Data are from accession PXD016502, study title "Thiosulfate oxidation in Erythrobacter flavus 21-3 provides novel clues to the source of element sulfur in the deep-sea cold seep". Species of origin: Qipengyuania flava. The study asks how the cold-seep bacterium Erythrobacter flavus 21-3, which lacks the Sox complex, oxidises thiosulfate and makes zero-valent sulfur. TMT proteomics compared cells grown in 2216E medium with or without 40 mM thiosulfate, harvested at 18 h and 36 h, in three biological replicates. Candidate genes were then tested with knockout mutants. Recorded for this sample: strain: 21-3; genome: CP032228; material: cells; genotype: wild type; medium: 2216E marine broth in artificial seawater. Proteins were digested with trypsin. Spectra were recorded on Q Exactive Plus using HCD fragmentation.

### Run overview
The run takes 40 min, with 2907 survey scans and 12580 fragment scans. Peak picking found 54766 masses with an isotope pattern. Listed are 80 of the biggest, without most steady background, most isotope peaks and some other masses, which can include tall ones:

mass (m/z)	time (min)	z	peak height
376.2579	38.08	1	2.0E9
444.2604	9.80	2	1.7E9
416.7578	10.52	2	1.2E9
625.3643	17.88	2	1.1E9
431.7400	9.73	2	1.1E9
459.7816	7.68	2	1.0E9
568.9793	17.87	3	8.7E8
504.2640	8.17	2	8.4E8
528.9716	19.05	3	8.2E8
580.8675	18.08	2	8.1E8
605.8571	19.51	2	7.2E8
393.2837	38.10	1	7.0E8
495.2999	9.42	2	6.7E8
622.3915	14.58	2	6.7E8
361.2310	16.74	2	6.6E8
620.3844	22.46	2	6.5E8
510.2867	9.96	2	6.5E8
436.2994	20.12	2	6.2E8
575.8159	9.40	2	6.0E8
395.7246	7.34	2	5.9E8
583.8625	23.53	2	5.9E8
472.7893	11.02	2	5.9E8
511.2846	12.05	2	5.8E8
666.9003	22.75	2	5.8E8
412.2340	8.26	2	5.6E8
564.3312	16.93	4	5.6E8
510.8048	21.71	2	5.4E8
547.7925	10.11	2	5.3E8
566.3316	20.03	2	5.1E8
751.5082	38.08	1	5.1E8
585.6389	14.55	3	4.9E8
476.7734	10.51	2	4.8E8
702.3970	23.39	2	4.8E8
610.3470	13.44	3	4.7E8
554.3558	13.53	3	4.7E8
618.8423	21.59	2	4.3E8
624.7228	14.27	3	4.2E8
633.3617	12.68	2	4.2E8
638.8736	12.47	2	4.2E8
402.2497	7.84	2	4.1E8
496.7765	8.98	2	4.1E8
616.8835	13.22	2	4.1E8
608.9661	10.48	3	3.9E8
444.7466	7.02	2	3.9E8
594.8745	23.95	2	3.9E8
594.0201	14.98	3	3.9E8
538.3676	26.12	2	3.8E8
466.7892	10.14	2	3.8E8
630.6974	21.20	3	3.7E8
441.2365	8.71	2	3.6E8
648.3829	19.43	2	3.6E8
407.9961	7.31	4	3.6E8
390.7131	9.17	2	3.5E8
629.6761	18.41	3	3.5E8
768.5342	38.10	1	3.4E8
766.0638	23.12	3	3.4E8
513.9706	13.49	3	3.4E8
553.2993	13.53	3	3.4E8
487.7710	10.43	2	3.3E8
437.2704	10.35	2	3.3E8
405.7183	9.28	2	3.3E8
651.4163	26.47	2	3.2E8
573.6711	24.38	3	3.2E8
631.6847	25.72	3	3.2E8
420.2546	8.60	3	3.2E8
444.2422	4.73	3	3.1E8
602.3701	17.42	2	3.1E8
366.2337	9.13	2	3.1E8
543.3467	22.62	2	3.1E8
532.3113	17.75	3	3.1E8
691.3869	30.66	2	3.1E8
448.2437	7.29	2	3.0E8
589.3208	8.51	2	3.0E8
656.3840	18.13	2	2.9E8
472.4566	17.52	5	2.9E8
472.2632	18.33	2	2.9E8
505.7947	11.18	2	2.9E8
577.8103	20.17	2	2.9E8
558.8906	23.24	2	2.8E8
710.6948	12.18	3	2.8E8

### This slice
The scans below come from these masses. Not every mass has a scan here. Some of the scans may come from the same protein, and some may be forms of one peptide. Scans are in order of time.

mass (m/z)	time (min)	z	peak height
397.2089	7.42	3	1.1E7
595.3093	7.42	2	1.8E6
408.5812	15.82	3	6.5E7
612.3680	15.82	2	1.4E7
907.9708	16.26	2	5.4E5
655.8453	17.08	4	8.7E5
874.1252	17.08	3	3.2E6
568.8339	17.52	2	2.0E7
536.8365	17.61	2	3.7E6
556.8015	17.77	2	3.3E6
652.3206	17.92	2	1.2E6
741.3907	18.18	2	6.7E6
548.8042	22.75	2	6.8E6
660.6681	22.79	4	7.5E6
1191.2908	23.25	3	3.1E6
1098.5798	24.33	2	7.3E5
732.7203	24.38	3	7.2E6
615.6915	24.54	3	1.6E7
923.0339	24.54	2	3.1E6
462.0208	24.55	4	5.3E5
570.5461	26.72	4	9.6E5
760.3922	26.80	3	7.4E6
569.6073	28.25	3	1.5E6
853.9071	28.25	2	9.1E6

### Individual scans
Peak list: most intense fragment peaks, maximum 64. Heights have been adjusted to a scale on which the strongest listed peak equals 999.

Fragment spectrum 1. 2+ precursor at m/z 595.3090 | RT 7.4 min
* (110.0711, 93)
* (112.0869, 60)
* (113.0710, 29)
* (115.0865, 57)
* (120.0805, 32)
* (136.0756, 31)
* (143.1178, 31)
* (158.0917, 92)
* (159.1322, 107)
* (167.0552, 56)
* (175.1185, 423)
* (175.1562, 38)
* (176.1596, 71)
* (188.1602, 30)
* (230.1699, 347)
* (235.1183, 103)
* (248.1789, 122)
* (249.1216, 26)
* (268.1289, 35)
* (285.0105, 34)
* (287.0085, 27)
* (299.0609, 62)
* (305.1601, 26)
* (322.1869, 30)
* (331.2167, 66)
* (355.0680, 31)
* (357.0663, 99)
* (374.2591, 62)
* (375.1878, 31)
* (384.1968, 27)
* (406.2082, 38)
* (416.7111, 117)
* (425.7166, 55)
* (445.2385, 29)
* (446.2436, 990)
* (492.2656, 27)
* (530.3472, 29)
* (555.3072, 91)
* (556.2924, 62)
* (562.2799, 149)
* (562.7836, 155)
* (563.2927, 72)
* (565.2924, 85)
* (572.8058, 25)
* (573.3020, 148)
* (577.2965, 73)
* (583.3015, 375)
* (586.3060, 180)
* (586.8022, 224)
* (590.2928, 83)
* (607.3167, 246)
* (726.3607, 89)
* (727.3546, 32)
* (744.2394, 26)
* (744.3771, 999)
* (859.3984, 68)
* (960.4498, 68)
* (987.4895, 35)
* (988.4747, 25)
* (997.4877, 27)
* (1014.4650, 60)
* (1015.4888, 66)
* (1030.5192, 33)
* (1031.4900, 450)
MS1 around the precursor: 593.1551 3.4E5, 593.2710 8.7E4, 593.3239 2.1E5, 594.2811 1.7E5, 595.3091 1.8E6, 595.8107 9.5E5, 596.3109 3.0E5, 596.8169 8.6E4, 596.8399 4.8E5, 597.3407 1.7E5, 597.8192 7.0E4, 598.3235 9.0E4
Fragment ions: y1+ +R 175.1185 | y2+ +F 322.1869 | y5+ +PST 607.3167 | y6+ +H 744.3771 | y7+ +D 859.3984 | b1+ +(+229.16)-T 331.2167 | b2+ +D 446.2436 | b3+ +H 583.3015 | b5++ +PS 384.1968 | y1-NH3+ 158.0917 | y2-NH3+ 305.1601 | y3-NH3+ 406.2082 | y5-NH3+ 590.2928 | y6-H2O+ 726.3607 | y6-NH3+ 727.3546 | b3-H2O+ 565.2924 | b5-H2O++ 375.1878 | b6-H2O++ 425.7166 | b7-H2O+ 997.4877 | a3+ 555.3072 | precursor-H2O++ 586.3060 | precursor-NH3++ 586.8022 | int(HP) 235.1183 | int(TF) 249.1216 | immonium H 110.0711 | immonium R-NH3 112.0869 | immonium F 120.0805 | tag ion 230.1699
Leading candidate: (+229.16)-TDHPSTFR
Posterior probability: 99%
Close rivals: none in contention
Source protein: Uncharacterized protein (EKJ_18780, A0A222ETZ3, Qipengyuania flava)

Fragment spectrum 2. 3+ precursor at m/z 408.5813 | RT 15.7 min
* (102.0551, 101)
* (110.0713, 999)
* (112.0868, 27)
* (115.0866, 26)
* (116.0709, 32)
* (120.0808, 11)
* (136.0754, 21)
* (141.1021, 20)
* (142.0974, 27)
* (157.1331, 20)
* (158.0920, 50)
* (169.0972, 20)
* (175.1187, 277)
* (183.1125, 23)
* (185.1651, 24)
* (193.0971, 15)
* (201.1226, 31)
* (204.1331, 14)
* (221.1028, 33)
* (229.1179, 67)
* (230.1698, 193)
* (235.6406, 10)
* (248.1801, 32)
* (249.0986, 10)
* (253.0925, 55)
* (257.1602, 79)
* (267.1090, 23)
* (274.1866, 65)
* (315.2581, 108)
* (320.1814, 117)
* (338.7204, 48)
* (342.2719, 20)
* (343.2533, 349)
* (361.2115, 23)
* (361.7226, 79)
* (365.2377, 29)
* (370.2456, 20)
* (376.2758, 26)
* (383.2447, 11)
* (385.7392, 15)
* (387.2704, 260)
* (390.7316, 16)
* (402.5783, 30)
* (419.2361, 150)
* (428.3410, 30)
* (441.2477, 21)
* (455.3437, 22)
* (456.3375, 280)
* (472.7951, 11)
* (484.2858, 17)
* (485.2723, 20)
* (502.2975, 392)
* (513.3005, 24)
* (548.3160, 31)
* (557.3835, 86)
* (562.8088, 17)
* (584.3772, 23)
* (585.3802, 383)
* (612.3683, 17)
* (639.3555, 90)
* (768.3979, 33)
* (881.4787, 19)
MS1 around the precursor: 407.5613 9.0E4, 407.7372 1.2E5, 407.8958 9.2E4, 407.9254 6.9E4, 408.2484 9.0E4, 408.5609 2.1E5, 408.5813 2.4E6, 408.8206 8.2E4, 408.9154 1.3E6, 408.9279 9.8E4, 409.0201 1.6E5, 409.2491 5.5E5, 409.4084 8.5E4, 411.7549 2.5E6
Fragment ions: y1+ +R 175.1187 | y2+ +V 274.1866 | y3+ +L 387.2704 | y4+ +D 502.2975 | y5+ +H 639.3555 | y5++ 320.1814 | y6+ +E 768.3979 | y7+ +I 881.4787 | y7++ 441.2477 | b1+ +(+229.16)-I 343.2533 | b2+ +I 456.3375 | b3+ +E 585.3802 | b4++ +H 361.7226 | b5++ +D 419.2361 | y1-NH3+ 158.0920 | y2-NH3+ 257.1602 | y3-NH3+ 370.2456 | y4-H2O+ 484.2858 | y4-NH3+ 485.2723 | a1+ 315.2581 | a2+ 428.3410 | a3+ 557.3835 | precursor-H2O+++ 402.5783 | precursor++ 612.3683 | int(DL-CO) 201.1226 | int(DL) 229.1179 | int(EH-H2O) 249.0986 | int(HD) 253.0925 | int(EH) 267.1090 | immonium E 102.0551 | immonium H 110.0713 | immonium R-NH3 112.0868 | tag ion 230.1698
Leading candidate: (+229.16)-IIEHDLVR
Posterior probability: 99%
Close rivals: none in contention
Source protein: Succinate-semialdehyde dehydrogenase (EKJ_14590, A0A3T1CI08, Qipengyuania flava)

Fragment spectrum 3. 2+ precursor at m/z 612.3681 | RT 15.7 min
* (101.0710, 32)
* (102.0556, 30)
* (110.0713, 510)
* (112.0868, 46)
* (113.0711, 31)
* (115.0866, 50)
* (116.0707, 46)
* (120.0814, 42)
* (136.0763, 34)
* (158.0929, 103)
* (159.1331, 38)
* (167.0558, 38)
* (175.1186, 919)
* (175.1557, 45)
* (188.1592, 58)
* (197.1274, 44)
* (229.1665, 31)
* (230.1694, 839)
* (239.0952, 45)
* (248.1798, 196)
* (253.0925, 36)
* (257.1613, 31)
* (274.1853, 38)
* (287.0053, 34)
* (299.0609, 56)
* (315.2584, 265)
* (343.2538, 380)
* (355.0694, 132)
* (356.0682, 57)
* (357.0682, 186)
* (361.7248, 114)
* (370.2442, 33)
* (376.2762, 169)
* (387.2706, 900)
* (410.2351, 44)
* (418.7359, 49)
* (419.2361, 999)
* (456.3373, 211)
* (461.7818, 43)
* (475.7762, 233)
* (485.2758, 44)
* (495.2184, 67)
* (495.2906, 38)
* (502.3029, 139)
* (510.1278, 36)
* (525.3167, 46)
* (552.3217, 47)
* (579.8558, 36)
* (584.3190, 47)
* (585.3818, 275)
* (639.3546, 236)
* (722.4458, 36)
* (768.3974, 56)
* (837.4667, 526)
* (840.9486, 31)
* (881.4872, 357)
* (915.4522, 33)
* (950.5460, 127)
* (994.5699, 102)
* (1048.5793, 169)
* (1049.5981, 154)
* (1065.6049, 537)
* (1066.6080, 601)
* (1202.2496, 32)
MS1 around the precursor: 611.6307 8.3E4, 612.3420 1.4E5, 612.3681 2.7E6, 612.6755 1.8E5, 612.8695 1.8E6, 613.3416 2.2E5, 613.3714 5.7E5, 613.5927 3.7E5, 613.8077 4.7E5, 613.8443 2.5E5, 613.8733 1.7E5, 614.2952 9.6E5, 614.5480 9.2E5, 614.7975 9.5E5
Same neutral mass as scan 2, in a different charge state and at about the same time. Recurring here: that scan's b5++, y1+, y2+, y3+, y4+, y5+, y6+ and y7+.
Fragment ions: y1+ +R 175.1186 | y2+ +V 274.1853 | y3+ +L 387.2706 | y4+ +D 502.3029 | y5+ +H 639.3546 | y6+ +E 768.3974 | y7+ +I 881.4872 | b1+ +(+229.16)-I 343.2538 | b2+ +I 456.3373 | b3+ +E 585.3818 | b4+ +H 722.4458 | b4++ 361.7248 | b5+ +D 837.4667 | b5++ 419.2361 | b6+ +L 950.5460 | b6++ 475.7762 | b7++ +V 525.3167 | y1-NH3+ 158.0929 | y2-NH3+ 257.1613 | y3-NH3+ 370.2442 | y4-NH3+ 485.2758 | b5-H2O++ 410.2351 | a1+ 315.2584 | int(HD) 253.0925 | int(IEHD) 495.2184 | immonium E 102.0556 | immonium H 110.0713 | immonium R-NH3 112.0868 | tag ion 230.1694
Leading candidate: (+229.16)-IIEHDLVR
Posterior probability: 99%
Close rivals: none in contention
Source protein: Succinate-semialdehyde dehydrogenase (EKJ_14590, A0A3T1CI08, Qipengyuania flava)

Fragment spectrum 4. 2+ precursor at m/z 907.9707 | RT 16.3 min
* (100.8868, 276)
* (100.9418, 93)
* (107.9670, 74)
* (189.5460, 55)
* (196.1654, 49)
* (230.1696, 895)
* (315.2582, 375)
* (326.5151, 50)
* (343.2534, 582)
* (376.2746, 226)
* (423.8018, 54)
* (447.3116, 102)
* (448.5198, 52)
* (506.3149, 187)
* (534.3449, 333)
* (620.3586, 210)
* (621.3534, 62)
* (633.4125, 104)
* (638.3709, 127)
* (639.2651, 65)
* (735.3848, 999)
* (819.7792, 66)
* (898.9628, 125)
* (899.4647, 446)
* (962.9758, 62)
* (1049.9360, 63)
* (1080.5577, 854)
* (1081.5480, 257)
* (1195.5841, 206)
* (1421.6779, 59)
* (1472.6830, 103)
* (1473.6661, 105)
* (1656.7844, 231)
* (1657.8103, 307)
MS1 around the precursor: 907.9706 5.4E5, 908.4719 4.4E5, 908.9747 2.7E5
Fragment ions: y1+ +K(+229.16) 376.2746 | y2+ +A 447.3116 | y3+ +S 534.3449 | y4+ +V 633.4125 | y8+ 1080.5577 | y9+ +N(+0.98) 1195.5841 | y11+ +YN 1472.6830 | b1+ +(+229.16)-L 343.2534 | b2+ +Y 506.3149 | b3+ +N 620.3586 | b4+ +N(+0.98) 735.3848 | a1+ 315.2582 | precursor-H2O++ 898.9628 | tag ion 230.1696
Leading candidate: (+229.16)-LYNN(+0.98)GETC(+57.02)VSAK(+229.16)
Posterior probability: 50%
Close rivals: (+229.16)-IYNN(+0.98)GETC(+57.02)VSAK(+229.16), 50%
Source protein: Succinate-semialdehyde dehydrogenase (EKJ_14590, A0A3T1CI08, Qipengyuania flava)

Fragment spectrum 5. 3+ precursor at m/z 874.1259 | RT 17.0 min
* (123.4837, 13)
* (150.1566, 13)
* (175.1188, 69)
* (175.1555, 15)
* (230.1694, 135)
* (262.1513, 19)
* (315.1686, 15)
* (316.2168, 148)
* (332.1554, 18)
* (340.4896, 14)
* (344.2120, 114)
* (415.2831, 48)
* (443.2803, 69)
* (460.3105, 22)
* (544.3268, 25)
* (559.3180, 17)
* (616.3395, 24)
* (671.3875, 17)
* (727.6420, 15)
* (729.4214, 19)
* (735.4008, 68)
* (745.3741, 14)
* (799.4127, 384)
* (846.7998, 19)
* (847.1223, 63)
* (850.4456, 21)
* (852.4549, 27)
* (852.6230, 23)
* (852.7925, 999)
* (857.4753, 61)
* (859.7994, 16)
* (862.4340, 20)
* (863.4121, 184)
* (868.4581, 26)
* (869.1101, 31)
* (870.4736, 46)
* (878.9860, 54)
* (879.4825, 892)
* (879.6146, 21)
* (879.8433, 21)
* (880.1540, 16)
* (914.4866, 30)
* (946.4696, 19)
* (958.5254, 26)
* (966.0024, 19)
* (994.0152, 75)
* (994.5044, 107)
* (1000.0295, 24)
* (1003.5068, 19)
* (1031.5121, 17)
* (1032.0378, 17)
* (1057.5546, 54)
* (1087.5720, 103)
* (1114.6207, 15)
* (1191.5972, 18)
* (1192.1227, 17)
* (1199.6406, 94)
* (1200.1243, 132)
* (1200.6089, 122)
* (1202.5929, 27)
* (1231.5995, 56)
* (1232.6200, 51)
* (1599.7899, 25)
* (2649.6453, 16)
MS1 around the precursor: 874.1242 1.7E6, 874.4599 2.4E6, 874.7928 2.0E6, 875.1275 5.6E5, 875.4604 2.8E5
Fragment ions: y1+ +R 175.1188 | y2+ +S 262.1513 | y5+ +PLS 559.3180 | y6+ +G 616.3395 | y7+ +L 729.4214 | y8+ +Q 857.4753 | y9+ +T 958.5254 | y10+ +E 1087.5720 | y11+ +D 1202.5929 | y14++ +PTK(+229.16) 879.4825 | b1+ +(+229.16)-N 344.2120 | b2+ +V 443.2803 | b3+ +T 544.3268 | b6+ +M(+15.99)GD 863.4121 | b13++ 946.4696 | b15++ +LG 1031.5121 | y3-NH3+ 332.1554 | y14-H2O++ 870.4736 | b6-CH4SO+ 799.4127 | b14-H2O++ 994.0152 | b14-NH3++ 994.5044 | a1+ 316.2168 | a2+ 415.2831 | precursor-CH4SO+++ 852.7925 | precursor-NH3+++ 868.4581 | int(DPTK(+229.16)) 671.3875 | tag ion 230.1694
Leading candidate: (+229.16)-NVTM(+15.99)GDPTK(+229.16)DETQLGPLSSR
Posterior probability: 99%
Close rivals: none in contention
Source protein: Succinate-semialdehyde dehydrogenase (EKJ_14590, A0A3T1CI08, Qipengyuania flava)

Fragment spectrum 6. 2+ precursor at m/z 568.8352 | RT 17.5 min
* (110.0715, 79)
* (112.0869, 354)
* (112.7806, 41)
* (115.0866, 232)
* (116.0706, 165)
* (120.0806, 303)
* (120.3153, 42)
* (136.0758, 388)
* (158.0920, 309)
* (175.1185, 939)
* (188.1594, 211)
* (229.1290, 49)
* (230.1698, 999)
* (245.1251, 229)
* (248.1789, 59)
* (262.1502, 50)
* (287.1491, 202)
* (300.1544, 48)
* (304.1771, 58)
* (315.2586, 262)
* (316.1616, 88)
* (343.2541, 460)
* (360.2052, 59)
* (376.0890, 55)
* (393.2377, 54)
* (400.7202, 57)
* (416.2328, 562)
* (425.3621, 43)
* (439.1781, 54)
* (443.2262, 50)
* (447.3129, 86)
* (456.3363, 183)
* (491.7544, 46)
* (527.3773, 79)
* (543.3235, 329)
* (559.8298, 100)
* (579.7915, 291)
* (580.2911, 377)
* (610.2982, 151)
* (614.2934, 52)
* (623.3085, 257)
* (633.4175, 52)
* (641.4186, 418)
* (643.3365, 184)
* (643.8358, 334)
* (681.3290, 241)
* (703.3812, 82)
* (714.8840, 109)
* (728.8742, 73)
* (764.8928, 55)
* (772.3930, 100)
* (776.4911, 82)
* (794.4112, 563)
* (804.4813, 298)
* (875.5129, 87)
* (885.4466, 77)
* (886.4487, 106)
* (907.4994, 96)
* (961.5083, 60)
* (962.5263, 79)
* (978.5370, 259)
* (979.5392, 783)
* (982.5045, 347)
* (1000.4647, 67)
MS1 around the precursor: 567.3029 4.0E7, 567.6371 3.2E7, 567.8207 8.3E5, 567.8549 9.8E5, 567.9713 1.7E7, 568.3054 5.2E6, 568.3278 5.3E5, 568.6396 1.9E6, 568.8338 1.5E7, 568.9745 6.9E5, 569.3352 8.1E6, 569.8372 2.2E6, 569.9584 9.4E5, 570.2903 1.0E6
Fragment ions: y1+ +R 175.1185 | y2+ +S 262.1502 | y6+ 610.2982 | y7+ +A 681.3290 | y8+ +L 794.4112 | b1+ +(+229.16)-L 343.2541 | b2+ +L 456.3363 | b3+ +A 527.3773 | b5+ +GG 641.4186 | b6+ +Y 804.4813 | b7+ +A 875.5129 | y1-NH3+ 158.0920 | y2-NH3+ 245.1251 | y3-NH3+ 316.1616 | a1+ 315.2586 | precursor-H2O++ 559.8298 | immonium R-NH3 112.0869 | immonium Y 136.0758 | tag ion 230.1698
Leading candidate: (+229.16)-LLAGGYASR
Posterior probability: 99%
Close rivals: none in contention
Source protein: Sporulation protein (D0Y83_06505, A0A5P6NAL5, Qipengyuania flava)

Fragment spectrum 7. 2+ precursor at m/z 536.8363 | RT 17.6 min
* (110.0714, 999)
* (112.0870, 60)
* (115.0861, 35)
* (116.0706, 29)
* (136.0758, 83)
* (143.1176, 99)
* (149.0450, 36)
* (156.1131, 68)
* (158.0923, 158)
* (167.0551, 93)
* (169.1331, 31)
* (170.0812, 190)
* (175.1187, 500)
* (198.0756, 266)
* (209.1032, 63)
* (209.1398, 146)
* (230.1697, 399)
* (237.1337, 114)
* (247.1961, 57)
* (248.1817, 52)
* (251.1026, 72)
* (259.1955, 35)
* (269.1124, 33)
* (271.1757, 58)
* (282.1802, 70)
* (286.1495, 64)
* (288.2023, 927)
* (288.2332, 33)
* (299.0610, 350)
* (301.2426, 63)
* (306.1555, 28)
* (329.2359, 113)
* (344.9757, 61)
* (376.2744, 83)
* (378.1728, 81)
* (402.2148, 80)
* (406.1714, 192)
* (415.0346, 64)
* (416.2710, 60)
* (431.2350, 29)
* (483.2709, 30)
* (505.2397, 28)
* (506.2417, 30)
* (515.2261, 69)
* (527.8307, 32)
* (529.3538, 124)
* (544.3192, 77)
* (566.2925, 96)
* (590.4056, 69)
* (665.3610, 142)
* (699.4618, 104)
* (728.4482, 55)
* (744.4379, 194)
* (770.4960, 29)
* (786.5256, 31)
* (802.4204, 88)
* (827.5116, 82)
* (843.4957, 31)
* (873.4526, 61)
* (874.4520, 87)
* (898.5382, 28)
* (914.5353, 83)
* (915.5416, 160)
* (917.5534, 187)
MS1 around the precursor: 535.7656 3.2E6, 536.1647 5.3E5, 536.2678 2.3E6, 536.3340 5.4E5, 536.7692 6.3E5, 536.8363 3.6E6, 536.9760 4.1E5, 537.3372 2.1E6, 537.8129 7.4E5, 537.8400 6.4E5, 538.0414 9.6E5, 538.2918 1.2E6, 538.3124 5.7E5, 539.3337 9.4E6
Fragment ions: y1+ +R 175.1187 | y5+ 431.2350 | y6+ +I 544.3192 | y8+ +SL 744.4379 | b1+ +(+229.16)-V 329.2359 | b2+ +S 416.2710 | b3+ +L 529.3538 | b5+ +IG 699.4618 | b6+ +A 770.4960 | b7+ +G 827.5116 | y1-NH3+ 158.0923 | y3-NH3+ 286.1495 | a1+ 301.2426 | precursor-H2O++ 527.8307 | immonium R-NH3 112.0870 | tag ion 230.1697
Leading candidate: (+229.16)-VSLIGAGAR
Posterior probability: 99%
Close rivals: none in contention
Source protein: Efflux RND transporter periplasmic adaptor subunit (D0Y83_00855, A0A5P6N7K4, Qipengyuania flava)

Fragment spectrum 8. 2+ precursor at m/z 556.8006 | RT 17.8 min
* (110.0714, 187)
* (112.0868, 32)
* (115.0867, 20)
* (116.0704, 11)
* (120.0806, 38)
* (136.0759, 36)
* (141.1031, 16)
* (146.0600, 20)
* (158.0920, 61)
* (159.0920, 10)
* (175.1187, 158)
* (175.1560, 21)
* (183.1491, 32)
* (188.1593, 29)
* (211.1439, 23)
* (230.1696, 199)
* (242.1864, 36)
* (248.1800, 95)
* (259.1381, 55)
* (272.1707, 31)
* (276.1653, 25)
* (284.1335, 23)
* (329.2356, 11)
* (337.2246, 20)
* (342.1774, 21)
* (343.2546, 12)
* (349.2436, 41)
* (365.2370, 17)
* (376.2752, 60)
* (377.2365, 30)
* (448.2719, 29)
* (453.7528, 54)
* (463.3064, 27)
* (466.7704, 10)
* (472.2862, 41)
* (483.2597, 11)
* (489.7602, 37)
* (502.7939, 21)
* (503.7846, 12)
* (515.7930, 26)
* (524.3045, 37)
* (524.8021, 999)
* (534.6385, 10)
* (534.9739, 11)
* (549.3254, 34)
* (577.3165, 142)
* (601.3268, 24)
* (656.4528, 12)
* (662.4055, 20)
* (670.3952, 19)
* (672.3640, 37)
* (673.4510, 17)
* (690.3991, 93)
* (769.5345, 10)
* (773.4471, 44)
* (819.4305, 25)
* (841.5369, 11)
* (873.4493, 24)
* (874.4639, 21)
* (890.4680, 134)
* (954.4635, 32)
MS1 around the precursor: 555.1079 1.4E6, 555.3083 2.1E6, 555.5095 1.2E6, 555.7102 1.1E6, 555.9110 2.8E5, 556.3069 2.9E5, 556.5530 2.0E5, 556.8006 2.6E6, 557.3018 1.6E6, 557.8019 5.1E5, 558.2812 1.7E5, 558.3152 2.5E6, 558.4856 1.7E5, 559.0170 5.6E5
Fragment ions: y1+ +R 175.1187 | y2+ +T 276.1653 | b1+ +(+229.16)-F 377.2365 | b2+ +A 448.2719 | b3+ +E 577.3165 | b4+ +L 690.3991 | y1-NH3+ 158.0920 | y2-NH3+ 259.1381 | y4-CH4SO+ 472.2862 | y5-CH4SO+ 601.3268 | y6-CH4SO+ 672.3640 | b5-H2O+ 819.4305 | a1+ 349.2436 | a3+ 549.3254 | a4+ 662.4055 | precursor-CH4SO++ 524.8021 | immonium R-NH3 112.0868 | immonium F 120.0806 | tag ion 230.1696
Leading candidate: (+229.16)-FAELM(+15.99)TR
Posterior probability: 99%
Close rivals: none in contention
Source protein: Succinate-semialdehyde dehydrogenase (EKJ_14590, A0A3T1CI08, Qipengyuania flava)

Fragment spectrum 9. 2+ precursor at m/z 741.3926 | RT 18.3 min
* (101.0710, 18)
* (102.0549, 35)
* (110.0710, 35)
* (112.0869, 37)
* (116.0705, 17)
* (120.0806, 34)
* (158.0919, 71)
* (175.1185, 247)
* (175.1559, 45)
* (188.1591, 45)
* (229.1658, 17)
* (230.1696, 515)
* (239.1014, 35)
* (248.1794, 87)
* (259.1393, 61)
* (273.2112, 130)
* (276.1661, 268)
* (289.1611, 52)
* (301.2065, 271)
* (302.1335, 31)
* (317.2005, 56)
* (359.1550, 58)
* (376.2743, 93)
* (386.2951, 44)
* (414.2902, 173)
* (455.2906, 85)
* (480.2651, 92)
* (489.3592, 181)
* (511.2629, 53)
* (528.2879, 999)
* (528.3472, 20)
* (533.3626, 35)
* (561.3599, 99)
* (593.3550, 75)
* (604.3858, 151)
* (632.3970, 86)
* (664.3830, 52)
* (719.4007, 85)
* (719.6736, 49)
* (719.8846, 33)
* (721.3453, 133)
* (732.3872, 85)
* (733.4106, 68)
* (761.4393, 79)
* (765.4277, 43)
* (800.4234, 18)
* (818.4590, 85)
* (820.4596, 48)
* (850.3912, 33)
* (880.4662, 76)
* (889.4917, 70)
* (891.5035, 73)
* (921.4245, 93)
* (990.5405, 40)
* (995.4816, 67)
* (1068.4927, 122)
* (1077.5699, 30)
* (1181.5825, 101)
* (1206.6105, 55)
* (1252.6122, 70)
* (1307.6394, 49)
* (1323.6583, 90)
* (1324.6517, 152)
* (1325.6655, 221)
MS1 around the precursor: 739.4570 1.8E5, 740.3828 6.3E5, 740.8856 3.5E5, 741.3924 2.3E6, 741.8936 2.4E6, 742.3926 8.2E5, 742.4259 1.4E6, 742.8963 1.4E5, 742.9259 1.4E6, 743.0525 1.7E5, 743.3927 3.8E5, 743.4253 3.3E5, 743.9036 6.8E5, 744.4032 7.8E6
Fragment ions: y1+ +R 175.1185 | y2+ +T 276.1661 | y7+ 721.3453 | y8+ +E 850.3912 | y9+ +A 921.4245 | y10+ +F 1068.4927 | y11+ +L 1181.5825 | b1+ +(+229.16)-A 301.2065 | b2+ +L 414.2902 | b3+ +F 561.3599 | b4+ +A 632.3970 | b5+ +E 761.4393 | b6+ +G 818.4590 | b7+ +A 889.4917 | b8+ +T 990.5405 | b9+ +S 1077.5699 | b10+ +E 1206.6105 | y1-NH3+ 158.0919 | y2-NH3+ 259.1393 | a1+ 273.2112 | a2+ 386.2951 | a3+ 533.3626 | precursor-H2O++ 732.3872 | int(EGAT) 359.1550 | immonium E 102.0549 | immonium R-NH3 112.0869 | immonium F 120.0806 | tag ion 230.1696
Leading candidate: (+229.16)-ALFAEGATSETR
Posterior probability: 99%
Close rivals: none in contention
Source protein: Efflux RND transporter periplasmic adaptor subunit (D0Y83_00855, A0A5P6N7K4, Qipengyuania flava)

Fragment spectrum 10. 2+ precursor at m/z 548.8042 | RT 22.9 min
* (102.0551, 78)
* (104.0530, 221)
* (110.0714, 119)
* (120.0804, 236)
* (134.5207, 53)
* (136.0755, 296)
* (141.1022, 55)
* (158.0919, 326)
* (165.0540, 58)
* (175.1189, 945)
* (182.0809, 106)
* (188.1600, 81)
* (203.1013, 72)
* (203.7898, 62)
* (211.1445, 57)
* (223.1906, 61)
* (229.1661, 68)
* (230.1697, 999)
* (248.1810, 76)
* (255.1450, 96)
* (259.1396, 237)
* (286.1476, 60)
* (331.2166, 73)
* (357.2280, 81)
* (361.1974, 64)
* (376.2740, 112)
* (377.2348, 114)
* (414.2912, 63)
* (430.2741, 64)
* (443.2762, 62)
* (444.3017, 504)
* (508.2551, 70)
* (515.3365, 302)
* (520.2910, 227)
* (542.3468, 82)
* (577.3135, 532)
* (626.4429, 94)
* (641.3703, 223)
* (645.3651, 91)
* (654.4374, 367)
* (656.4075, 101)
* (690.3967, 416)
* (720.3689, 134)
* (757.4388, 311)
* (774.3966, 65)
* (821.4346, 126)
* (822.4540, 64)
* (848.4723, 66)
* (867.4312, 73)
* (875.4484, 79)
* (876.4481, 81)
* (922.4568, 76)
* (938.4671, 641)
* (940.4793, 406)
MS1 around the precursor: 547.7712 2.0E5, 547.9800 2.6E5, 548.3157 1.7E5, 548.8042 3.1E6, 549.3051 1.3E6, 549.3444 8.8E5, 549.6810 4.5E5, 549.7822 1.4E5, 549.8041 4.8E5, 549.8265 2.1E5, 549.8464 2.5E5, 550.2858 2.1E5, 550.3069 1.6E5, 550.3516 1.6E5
Compared with scan 8, the neutral mass is about 15.99 Da lighter. Shared peaks include scan 8's b1+, b3+, b4+ and y1+.
Fragment ions: y1+ +R 175.1189 | y4+ +LMT 520.2910 | y6+ +AE 720.3689 | b1+ +(+229.16)-F 377.2348 | b3+ +AE 577.3135 | b4+ +L 690.3967 | b5+ +M 821.4346 | y1-NH3+ 158.0919 | y2-NH3+ 259.1396 | immonium E 102.0551 | immonium M 104.0530 | immonium F 120.0804 | tag ion 230.1697
Leading candidate: (+229.16)-FAELMTR
Posterior probability: 98%
Close rivals: none in contention
Source protein: Succinate-semialdehyde dehydrogenase (EKJ_14590, A0A3T1CI08, Qipengyuania flava)

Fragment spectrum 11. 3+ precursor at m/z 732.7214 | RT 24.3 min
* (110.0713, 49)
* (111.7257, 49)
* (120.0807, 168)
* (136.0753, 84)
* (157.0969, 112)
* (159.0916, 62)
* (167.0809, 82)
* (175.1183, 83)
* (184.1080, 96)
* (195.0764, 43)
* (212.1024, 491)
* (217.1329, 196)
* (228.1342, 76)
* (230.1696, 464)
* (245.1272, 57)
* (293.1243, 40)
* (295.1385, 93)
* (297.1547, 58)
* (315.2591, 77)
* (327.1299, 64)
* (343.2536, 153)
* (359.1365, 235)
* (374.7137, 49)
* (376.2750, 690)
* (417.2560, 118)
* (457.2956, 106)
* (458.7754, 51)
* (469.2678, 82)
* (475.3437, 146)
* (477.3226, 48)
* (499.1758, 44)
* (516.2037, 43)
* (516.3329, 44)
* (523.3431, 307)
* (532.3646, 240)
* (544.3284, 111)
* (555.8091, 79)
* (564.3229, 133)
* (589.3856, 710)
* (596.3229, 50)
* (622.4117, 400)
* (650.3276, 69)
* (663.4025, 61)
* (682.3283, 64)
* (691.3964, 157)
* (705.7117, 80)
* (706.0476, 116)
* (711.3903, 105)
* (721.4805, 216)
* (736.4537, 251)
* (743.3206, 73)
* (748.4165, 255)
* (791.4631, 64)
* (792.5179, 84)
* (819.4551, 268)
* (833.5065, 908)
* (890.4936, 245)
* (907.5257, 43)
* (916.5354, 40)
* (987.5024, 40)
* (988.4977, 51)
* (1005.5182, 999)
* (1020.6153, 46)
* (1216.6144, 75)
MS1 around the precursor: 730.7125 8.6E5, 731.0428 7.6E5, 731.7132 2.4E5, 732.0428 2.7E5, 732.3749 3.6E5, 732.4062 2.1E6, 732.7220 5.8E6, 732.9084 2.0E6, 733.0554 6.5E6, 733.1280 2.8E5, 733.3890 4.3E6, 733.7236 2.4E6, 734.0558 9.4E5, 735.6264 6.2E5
Fragment ions: y1+ +K(+229.16) 376.2750 | y2+ +V 475.3437 | y3+ +G 532.3646 | y4+ +G 589.3856 | y5+ +F 736.4537 | y6+ +P 833.5065 | y6++ 417.2560 | y9++ +PNM(+15.99) 596.3229 | b1+ +(+229.16)-I 343.2536 | b2+ +N 457.2956 | b3+ +S 544.3284 | b4+ +F 691.3964 | b5+ +G 748.4165 | b6+ +A 819.4551 | b7+ +A 890.4936 | b8+ +D 1005.5182 | b10+ +PN 1216.6144 | y9-CH4SO++ 564.3229 | b8-H2O+ 987.5024 | b8-NH3+ 988.4977 | a1+ 315.2591 | a3+ 516.3329 | a4+ 663.4025 | a6+ 791.4631 | precursor-CH4SO+++ 711.3903 | int(GV) 157.0969 | int(PN-CO) 184.1080 | int(PN) 212.1024 | int(PF-CO) 217.1329 | int(PF) 245.1272 | int(DPN) 327.1299 | int(PNM(+15.99)) 359.1365 | immonium F 120.0807 | tag ion 230.1696
Leading candidate: (+229.16)-INSFGAADPNM(+15.99)PFGGVK(+229.16)
Posterior probability: 99%
Close rivals: none in contention
Source protein: Succinate-semialdehyde dehydrogenase (EKJ_14590, A0A3T1CI08, Qipengyuania flava)

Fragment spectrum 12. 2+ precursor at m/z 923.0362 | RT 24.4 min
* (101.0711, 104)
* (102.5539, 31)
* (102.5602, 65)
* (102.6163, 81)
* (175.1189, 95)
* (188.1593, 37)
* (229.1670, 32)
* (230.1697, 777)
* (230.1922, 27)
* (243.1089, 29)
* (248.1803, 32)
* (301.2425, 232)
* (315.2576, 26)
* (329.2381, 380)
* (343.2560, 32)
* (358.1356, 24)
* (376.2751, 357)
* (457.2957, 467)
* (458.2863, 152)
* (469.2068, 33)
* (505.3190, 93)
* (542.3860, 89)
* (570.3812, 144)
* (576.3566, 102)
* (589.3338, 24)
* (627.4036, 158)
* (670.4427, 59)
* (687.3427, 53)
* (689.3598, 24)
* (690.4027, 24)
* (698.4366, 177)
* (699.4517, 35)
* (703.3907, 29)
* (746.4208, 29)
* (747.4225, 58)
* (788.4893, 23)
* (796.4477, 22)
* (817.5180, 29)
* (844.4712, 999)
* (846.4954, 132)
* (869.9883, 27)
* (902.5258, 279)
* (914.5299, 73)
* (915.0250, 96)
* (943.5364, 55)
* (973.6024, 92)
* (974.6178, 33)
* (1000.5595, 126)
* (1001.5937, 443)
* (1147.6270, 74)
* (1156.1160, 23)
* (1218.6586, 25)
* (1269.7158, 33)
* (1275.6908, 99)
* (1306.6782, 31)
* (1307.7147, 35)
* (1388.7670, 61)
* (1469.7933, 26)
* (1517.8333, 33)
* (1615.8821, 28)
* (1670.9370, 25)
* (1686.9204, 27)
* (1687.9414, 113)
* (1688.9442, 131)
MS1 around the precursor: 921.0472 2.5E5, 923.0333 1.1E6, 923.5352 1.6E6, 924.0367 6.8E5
Fragment ions: y1+ +K(+229.16) 376.2751 | y2+ +E 505.3190 | y3+ +A 576.3566 | y4+ +N 690.4027 | y5+ +G 747.4225 | y6+ +P 844.4712 | y7+ +V 943.5364 | y8+ +G 1000.5595 | y9+ +F 1147.6270 | y10+ +A 1218.6586 | y11+ +G 1275.6908 | y12+ +L 1388.7670 | b1+ +(+229.16)-V 329.2381 | b2+ +Q 457.2957 | b3+ +L 570.3812 | b4+ +G 627.4036 | b5+ +A 698.4366 | b7+ +FG 902.5258 | b8+ +V 1001.5937 | b11+ +PGN 1269.7158 | b13+ +AE 1469.7933 | a1+ 301.2425 | a3+ 542.3860 | a5+ 670.4427 | a8+ 973.6024 | precursor-NH3++ 914.5299 | int(GNA) 243.1089 | int(PGNAE) 469.2068 | immonium Q 101.0711 | tag ion 230.1697 | precursor-NH3++ M+1 915.0250
Leading candidate: (+229.16)-VQLGAFGVPGNAEK(+229.16)
Posterior probability: 99%
Close rivals: none in contention
Source protein: Sporulation protein (D0Y83_06505, A0A5P6NAL5, Qipengyuania flava)

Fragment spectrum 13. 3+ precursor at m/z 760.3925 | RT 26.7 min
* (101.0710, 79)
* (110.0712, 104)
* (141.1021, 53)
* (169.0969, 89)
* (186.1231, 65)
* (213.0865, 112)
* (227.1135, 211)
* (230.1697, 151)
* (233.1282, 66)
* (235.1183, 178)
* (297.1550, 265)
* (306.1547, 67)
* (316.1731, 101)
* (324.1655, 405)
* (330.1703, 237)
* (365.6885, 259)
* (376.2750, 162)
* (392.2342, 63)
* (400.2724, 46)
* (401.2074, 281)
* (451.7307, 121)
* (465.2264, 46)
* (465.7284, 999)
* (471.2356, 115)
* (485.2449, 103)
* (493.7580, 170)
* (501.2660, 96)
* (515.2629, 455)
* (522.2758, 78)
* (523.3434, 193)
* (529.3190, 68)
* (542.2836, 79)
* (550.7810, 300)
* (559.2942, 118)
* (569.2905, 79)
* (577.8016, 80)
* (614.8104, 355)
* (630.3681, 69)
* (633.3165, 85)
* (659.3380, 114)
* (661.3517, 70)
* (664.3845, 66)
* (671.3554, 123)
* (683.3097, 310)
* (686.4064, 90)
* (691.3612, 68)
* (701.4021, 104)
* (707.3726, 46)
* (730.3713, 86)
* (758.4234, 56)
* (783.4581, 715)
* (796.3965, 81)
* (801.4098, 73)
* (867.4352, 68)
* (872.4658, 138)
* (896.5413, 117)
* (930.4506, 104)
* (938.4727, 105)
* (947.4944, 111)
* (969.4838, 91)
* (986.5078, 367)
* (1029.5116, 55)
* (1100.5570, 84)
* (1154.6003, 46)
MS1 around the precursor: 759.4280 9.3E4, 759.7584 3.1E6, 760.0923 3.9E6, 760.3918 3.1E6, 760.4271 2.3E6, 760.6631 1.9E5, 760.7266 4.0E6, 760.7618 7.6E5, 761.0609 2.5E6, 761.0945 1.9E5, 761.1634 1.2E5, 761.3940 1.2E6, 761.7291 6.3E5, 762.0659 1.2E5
Fragment ions: y2+ +HA 227.1135 | y3+ +P 324.1655 | y4+ +F 471.2356 | y6+ +PD 683.3097 | y7+ +L 796.3965 | y8+ +A 867.4352 | y9+ +A 938.4727 | b2+ +(+229.16)-EY 522.2758 | b3+ +H 659.3380 | b3++ 330.1703 | b4+ +A 730.3713 | b4++ 365.6885 | b5+ +A 801.4098 | b5++ 401.2074 | b6+ +E 930.4506 | b6++ 465.7284 | b7+ +V 1029.5116 | b7++ 515.2629 | b8+ +A 1100.5570 | b8++ 550.7810 | b9++ +Q 614.8104 | b10++ +L 671.3554 | y3-H2O+ 306.1547 | int(PD) 213.0865 | int(PH) 235.1183 | immonium Q 101.0710 | immonium H 110.0712 | tag ion 230.1697
Leading candidate: (+229.16)-EYHAAEVAQLAALPDFPHA
Posterior probability: 99%
Close rivals: none in contention
Source protein: Uncharacterized protein (EKJ_18780, A0A222ETZ3, Qipengyuania flava)

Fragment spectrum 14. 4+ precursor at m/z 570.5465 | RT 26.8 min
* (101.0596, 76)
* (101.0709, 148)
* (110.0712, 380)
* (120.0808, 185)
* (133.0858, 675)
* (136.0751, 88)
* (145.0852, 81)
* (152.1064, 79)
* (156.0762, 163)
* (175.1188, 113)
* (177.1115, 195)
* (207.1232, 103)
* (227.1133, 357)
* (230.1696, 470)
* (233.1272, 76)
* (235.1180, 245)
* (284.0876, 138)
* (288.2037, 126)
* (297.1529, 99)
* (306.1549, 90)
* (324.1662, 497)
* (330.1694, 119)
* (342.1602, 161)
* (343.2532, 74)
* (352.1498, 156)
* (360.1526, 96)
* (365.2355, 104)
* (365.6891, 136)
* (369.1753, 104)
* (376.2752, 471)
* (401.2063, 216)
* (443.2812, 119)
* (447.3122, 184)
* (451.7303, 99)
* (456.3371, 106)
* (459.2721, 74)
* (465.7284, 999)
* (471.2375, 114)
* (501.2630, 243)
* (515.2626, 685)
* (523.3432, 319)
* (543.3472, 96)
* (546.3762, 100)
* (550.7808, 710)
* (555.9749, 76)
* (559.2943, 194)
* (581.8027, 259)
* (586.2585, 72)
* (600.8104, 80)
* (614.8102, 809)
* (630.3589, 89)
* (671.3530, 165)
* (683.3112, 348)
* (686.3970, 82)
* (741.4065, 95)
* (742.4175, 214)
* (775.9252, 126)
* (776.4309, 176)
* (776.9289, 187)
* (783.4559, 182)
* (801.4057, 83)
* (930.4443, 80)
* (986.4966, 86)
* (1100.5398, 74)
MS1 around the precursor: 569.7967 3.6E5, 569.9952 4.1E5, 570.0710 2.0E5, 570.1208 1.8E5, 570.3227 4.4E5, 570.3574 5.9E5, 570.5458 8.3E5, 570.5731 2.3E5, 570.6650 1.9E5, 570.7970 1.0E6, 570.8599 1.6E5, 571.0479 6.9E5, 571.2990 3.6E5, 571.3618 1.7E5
Same neutral mass as scan 13, at another charge and at about the same time. Shared peaks include that scan's b7++, b8++, b9++, b10++, y2+, y3+, y4+ and y6+.
Fragment ions: y2+ +HA 227.1133 | y3+ +P 324.1662 | y4+ +F 471.2375 | y5+ +D 586.2585 | y6+ +P 683.3112 | y6++ 342.1602 | b3++ +(+229.16)-EYH 330.1694 | b4++ +A 365.6891 | b5+ +A 801.4057 | b5++ 401.2063 | b6+ +E 930.4443 | b6++ 465.7284 | b7++ +V 515.2626 | b8++ +A 550.7808 | b9++ +Q 614.8102 | b10++ +L 671.3530 | y3-H2O+ 306.1549 | y11-NH3++ 581.8027 | int(PH-CO) 207.1232 | int(PH) 235.1180 | int(PDF) 360.1526 | immonium Q 101.0709 | immonium H 110.0712 | immonium F 120.0808 | immonium Y 136.0751 | tag ion 230.1696
Leading candidate: (+229.16)-EYHAAEVAQLAALPDFPHA
Posterior probability: 99%
Close rivals: none in contention
Source protein: Uncharacterized protein (EKJ_18780, A0A222ETZ3, Qipengyuania flava)

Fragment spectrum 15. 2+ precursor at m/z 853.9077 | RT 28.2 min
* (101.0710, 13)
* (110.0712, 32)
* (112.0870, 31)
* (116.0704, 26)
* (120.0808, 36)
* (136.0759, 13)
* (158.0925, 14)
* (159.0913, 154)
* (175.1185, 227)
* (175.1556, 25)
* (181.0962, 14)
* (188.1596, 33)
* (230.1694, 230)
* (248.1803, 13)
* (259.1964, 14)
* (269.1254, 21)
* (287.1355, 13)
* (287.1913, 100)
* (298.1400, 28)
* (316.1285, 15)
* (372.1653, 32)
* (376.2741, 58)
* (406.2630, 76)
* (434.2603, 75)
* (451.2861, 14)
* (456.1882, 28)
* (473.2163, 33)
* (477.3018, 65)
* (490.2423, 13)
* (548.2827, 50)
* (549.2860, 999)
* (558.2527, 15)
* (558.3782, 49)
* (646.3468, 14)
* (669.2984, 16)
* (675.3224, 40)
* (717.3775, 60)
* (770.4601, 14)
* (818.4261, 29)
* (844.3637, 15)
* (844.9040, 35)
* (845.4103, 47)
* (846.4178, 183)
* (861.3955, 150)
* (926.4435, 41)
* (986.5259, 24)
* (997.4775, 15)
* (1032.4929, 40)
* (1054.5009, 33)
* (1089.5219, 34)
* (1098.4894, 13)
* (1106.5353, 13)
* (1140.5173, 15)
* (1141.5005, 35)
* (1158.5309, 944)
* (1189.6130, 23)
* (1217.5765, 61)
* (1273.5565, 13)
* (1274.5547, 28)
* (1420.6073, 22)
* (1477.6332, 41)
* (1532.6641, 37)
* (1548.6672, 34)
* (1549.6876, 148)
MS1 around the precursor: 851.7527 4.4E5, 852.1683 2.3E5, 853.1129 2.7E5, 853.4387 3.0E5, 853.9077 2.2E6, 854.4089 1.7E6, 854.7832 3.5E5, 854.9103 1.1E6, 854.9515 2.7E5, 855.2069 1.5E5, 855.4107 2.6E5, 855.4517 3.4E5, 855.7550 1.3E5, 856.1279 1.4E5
Fragment ions: y1+ +R 175.1185 | y3+ +WE 490.2423 | y5+ +GQ 675.3224 | y6+ +W 861.3955 | y9+ +PAE 1158.5309 | y10+ +D 1273.5565 | y11+ +F 1420.6073 | b1+ +(+229.16)-G 287.1913 | b2+ +F 434.2603 | b3+ +D 549.2860 | b4+ +P 646.3468 | b5+ +A 717.3775 | b6+ +E 846.4178 | b7+ +W 1032.4929 | b8+ +G 1089.5219 | b9+ +Q 1217.5765 | y1-NH3+ 158.0925 | y2-NH3+ 287.1355 | y3-NH3+ 473.2163 | y6-NH3+ 844.3637 | y9-H2O+ 1140.5173 | y9-NH3+ 1141.5005 | a1+ 259.1964 | a2+ 406.2630 | a6+ 818.4261 | precursor-H2O++ 844.9040 | int(PAE) 298.1400 | int(EW) 316.1285 | int(WGQ) 372.1653 | int(PAEWGQ) 669.2984 | immonium Q 101.0710 | immonium R-NH3 112.0870 | immonium F 120.0808 | immonium W 159.0913 | tag ion 230.1694 | precursor-H2O++ M+1 845.4103
Leading candidate: (+229.16)-GFDPAEWGQWER
Posterior probability: 99%
Close rivals: none in contention
Source protein: 5'-nucleotidase, lipoprotein e(P4) family (lppC, A0A3T1CE98, Qipengyuania flava)

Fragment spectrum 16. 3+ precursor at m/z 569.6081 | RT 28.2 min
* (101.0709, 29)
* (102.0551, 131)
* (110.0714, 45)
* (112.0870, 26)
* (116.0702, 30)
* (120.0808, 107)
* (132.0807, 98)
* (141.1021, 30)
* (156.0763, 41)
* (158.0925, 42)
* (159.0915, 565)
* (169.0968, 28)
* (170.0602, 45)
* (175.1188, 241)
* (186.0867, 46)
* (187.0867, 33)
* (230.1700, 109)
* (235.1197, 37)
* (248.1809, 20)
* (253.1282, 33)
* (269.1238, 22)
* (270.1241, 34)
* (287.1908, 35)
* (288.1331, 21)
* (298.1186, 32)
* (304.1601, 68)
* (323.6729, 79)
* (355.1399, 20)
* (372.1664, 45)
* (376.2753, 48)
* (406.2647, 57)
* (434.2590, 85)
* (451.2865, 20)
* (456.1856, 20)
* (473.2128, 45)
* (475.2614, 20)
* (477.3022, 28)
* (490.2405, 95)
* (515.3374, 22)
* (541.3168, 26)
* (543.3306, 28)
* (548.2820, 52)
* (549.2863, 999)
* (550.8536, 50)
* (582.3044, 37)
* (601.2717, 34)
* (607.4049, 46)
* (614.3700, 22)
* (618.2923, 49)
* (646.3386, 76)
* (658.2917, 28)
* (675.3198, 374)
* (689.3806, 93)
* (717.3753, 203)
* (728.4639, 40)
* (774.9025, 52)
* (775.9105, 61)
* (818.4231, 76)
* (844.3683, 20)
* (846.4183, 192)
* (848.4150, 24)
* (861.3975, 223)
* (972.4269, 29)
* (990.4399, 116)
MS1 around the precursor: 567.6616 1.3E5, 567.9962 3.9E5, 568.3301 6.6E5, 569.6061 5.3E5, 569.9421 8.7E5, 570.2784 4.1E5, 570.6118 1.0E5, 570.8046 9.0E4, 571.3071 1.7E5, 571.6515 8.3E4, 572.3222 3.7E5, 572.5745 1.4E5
Same neutral mass as scan 15, at another charge and at about the same time. Shared peaks include that scan's b3+, b4+, b5+, b6+, y1+, y3+, y5+ and y6+.
Fragment ions: y1+ +R 175.1188 | y2+ +E 304.1601 | y3+ +W 490.2405 | y4+ +Q 618.2923 | y5+ +G 675.3198 | y6+ +W 861.3975 | y7+ +E 990.4399 | b1+ +(+229.16)-G 287.1908 | b2+ +F 434.2590 | b3+ +D 549.2863 | b4+ +P 646.3386 | b5+ +A 717.3753 | b6+ +E 846.4183 | y1-NH3+ 158.0925 | y3-NH3+ 473.2128 | y4-NH3+ 601.2717 | y5-NH3+ 658.2917 | y6-NH3+ 844.3683 | y7-H2O+ 972.4269 | a2+ 406.2647 | a5+ 689.3806 | a6+ 818.4231 | int(PA-CO) 141.1021 | int(PA) 169.0968 | int(GQ) 186.0867 | int(WGQ) 372.1664 | immonium Q 101.0709 | immonium E 102.0551 | immonium R-NH3 112.0870 | immonium F 120.0808 | immonium W 159.0915 | tag ion 230.1700
Leading candidate: (+229.16)-GFDPAEWGQWER
Posterior probability: 99%
Close rivals: none in contention
Source protein: 5'-nucleotidase, lipoprotein e(P4) family (lppC, A0A3T1CE98, Qipengyuania flava)

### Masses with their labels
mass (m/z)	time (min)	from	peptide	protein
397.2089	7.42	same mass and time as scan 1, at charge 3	(+229.16)-TDHPSTFR	Uncharacterized protein (A0A222ETZ3)
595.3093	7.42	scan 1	(+229.16)-TDHPSTFR	Uncharacterized protein (A0A222ETZ3)
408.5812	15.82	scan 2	(+229.16)-IIEHDLVR	Succinate-semialdehyde dehydrogenase (A0A3T1CI08)
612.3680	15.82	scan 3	(+229.16)-IIEHDLVR	Succinate-semialdehyde dehydrogenase (A0A3T1CI08)
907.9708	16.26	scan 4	(+229.16)-LYNN(+0.98)GETC(+57.02)VSAK(+229.16) (I or L uncertain)	Succinate-semialdehyde dehydrogenase (A0A3T1CI08)
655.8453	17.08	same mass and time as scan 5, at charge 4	(+229.16)-NVTM(+15.99)GDPTK(+229.16)DETQLGPLSSR	Succinate-semialdehyde dehydrogenase (A0A3T1CI08)
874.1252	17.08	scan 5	(+229.16)-NVTM(+15.99)GDPTK(+229.16)DETQLGPLSSR	Succinate-semialdehyde dehydrogenase (A0A3T1CI08)
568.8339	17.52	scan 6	(+229.16)-LLAGGYASR	Sporulation protein (A0A5P6NAL5)
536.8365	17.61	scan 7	(+229.16)-VSLIGAGAR	Efflux RND transporter periplasmic adaptor subunit (A0A5P6N7K4)
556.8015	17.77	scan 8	(+229.16)-FAELM(+15.99)TR	Succinate-semialdehyde dehydrogenase (A0A3T1CI08)
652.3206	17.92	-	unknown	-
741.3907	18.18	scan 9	(+229.16)-ALFAEGATSETR	Efflux RND transporter periplasmic adaptor subunit (A0A5P6N7K4)
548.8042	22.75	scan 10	(+229.16)-FAELMTR	Succinate-semialdehyde dehydrogenase (A0A3T1CI08)
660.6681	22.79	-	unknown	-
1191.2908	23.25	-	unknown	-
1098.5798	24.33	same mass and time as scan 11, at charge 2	(+229.16)-INSFGAADPNM(+15.99)PFGGVK(+229.16)	Succinate-semialdehyde dehydrogenase (A0A3T1CI08)
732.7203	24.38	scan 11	(+229.16)-INSFGAADPNM(+15.99)PFGGVK(+229.16)	Succinate-semialdehyde dehydrogenase (A0A3T1CI08)
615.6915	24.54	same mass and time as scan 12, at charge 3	(+229.16)-VQLGAFGVPGNAEK(+229.16)	Sporulation protein (A0A5P6NAL5)
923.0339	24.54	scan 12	(+229.16)-VQLGAFGVPGNAEK(+229.16)	Sporulation protein (A0A5P6NAL5)
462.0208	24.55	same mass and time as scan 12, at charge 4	(+229.16)-VQLGAFGVPGNAEK(+229.16)	Sporulation protein (A0A5P6NAL5)
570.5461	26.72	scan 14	(+229.16)-EYHAAEVAQLAALPDFPHA	Uncharacterized protein (A0A222ETZ3)
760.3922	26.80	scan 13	(+229.16)-EYHAAEVAQLAALPDFPHA	Uncharacterized protein (A0A222ETZ3)
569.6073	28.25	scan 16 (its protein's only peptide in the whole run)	(+229.16)-GFDPAEWGQWER	lppC (rests on one peptide)
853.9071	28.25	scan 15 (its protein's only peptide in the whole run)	(+229.16)-GFDPAEWGQWER	lppC (rests on one peptide)

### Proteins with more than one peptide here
- Scans 1, 13 and 14: 2 peptides of Uncharacterized protein (EKJ_18780, A0A222ETZ3, Qipengyuania flava). These scans cover residues 2-9 and 74-92 of its 92 residues.
- Scans 2, 3, 4, 5, 8, 10 and 11: 5 peptides of Succinate-semialdehyde dehydrogenase (EKJ_14590, A0A3T1CI08, Qipengyuania flava). These scans cover residues 66-72, 196-203, 258-269, 291-310 and 417-433 of its 459 residues.
- Scans 6 and 12: 2 peptides of Sporulation protein (D0Y83_06505, A0A5P6NAL5, Qipengyuania flava). These scans cover residues 307-320 and 347-355 of its 376 residues.
- Scans 7 and 9: 2 peptides of Efflux RND transporter periplasmic adaptor subunit (D0Y83_00855, A0A5P6N7K4, Qipengyuania flava). These scans cover residues 132-143 and 366-374 of its 378 residues.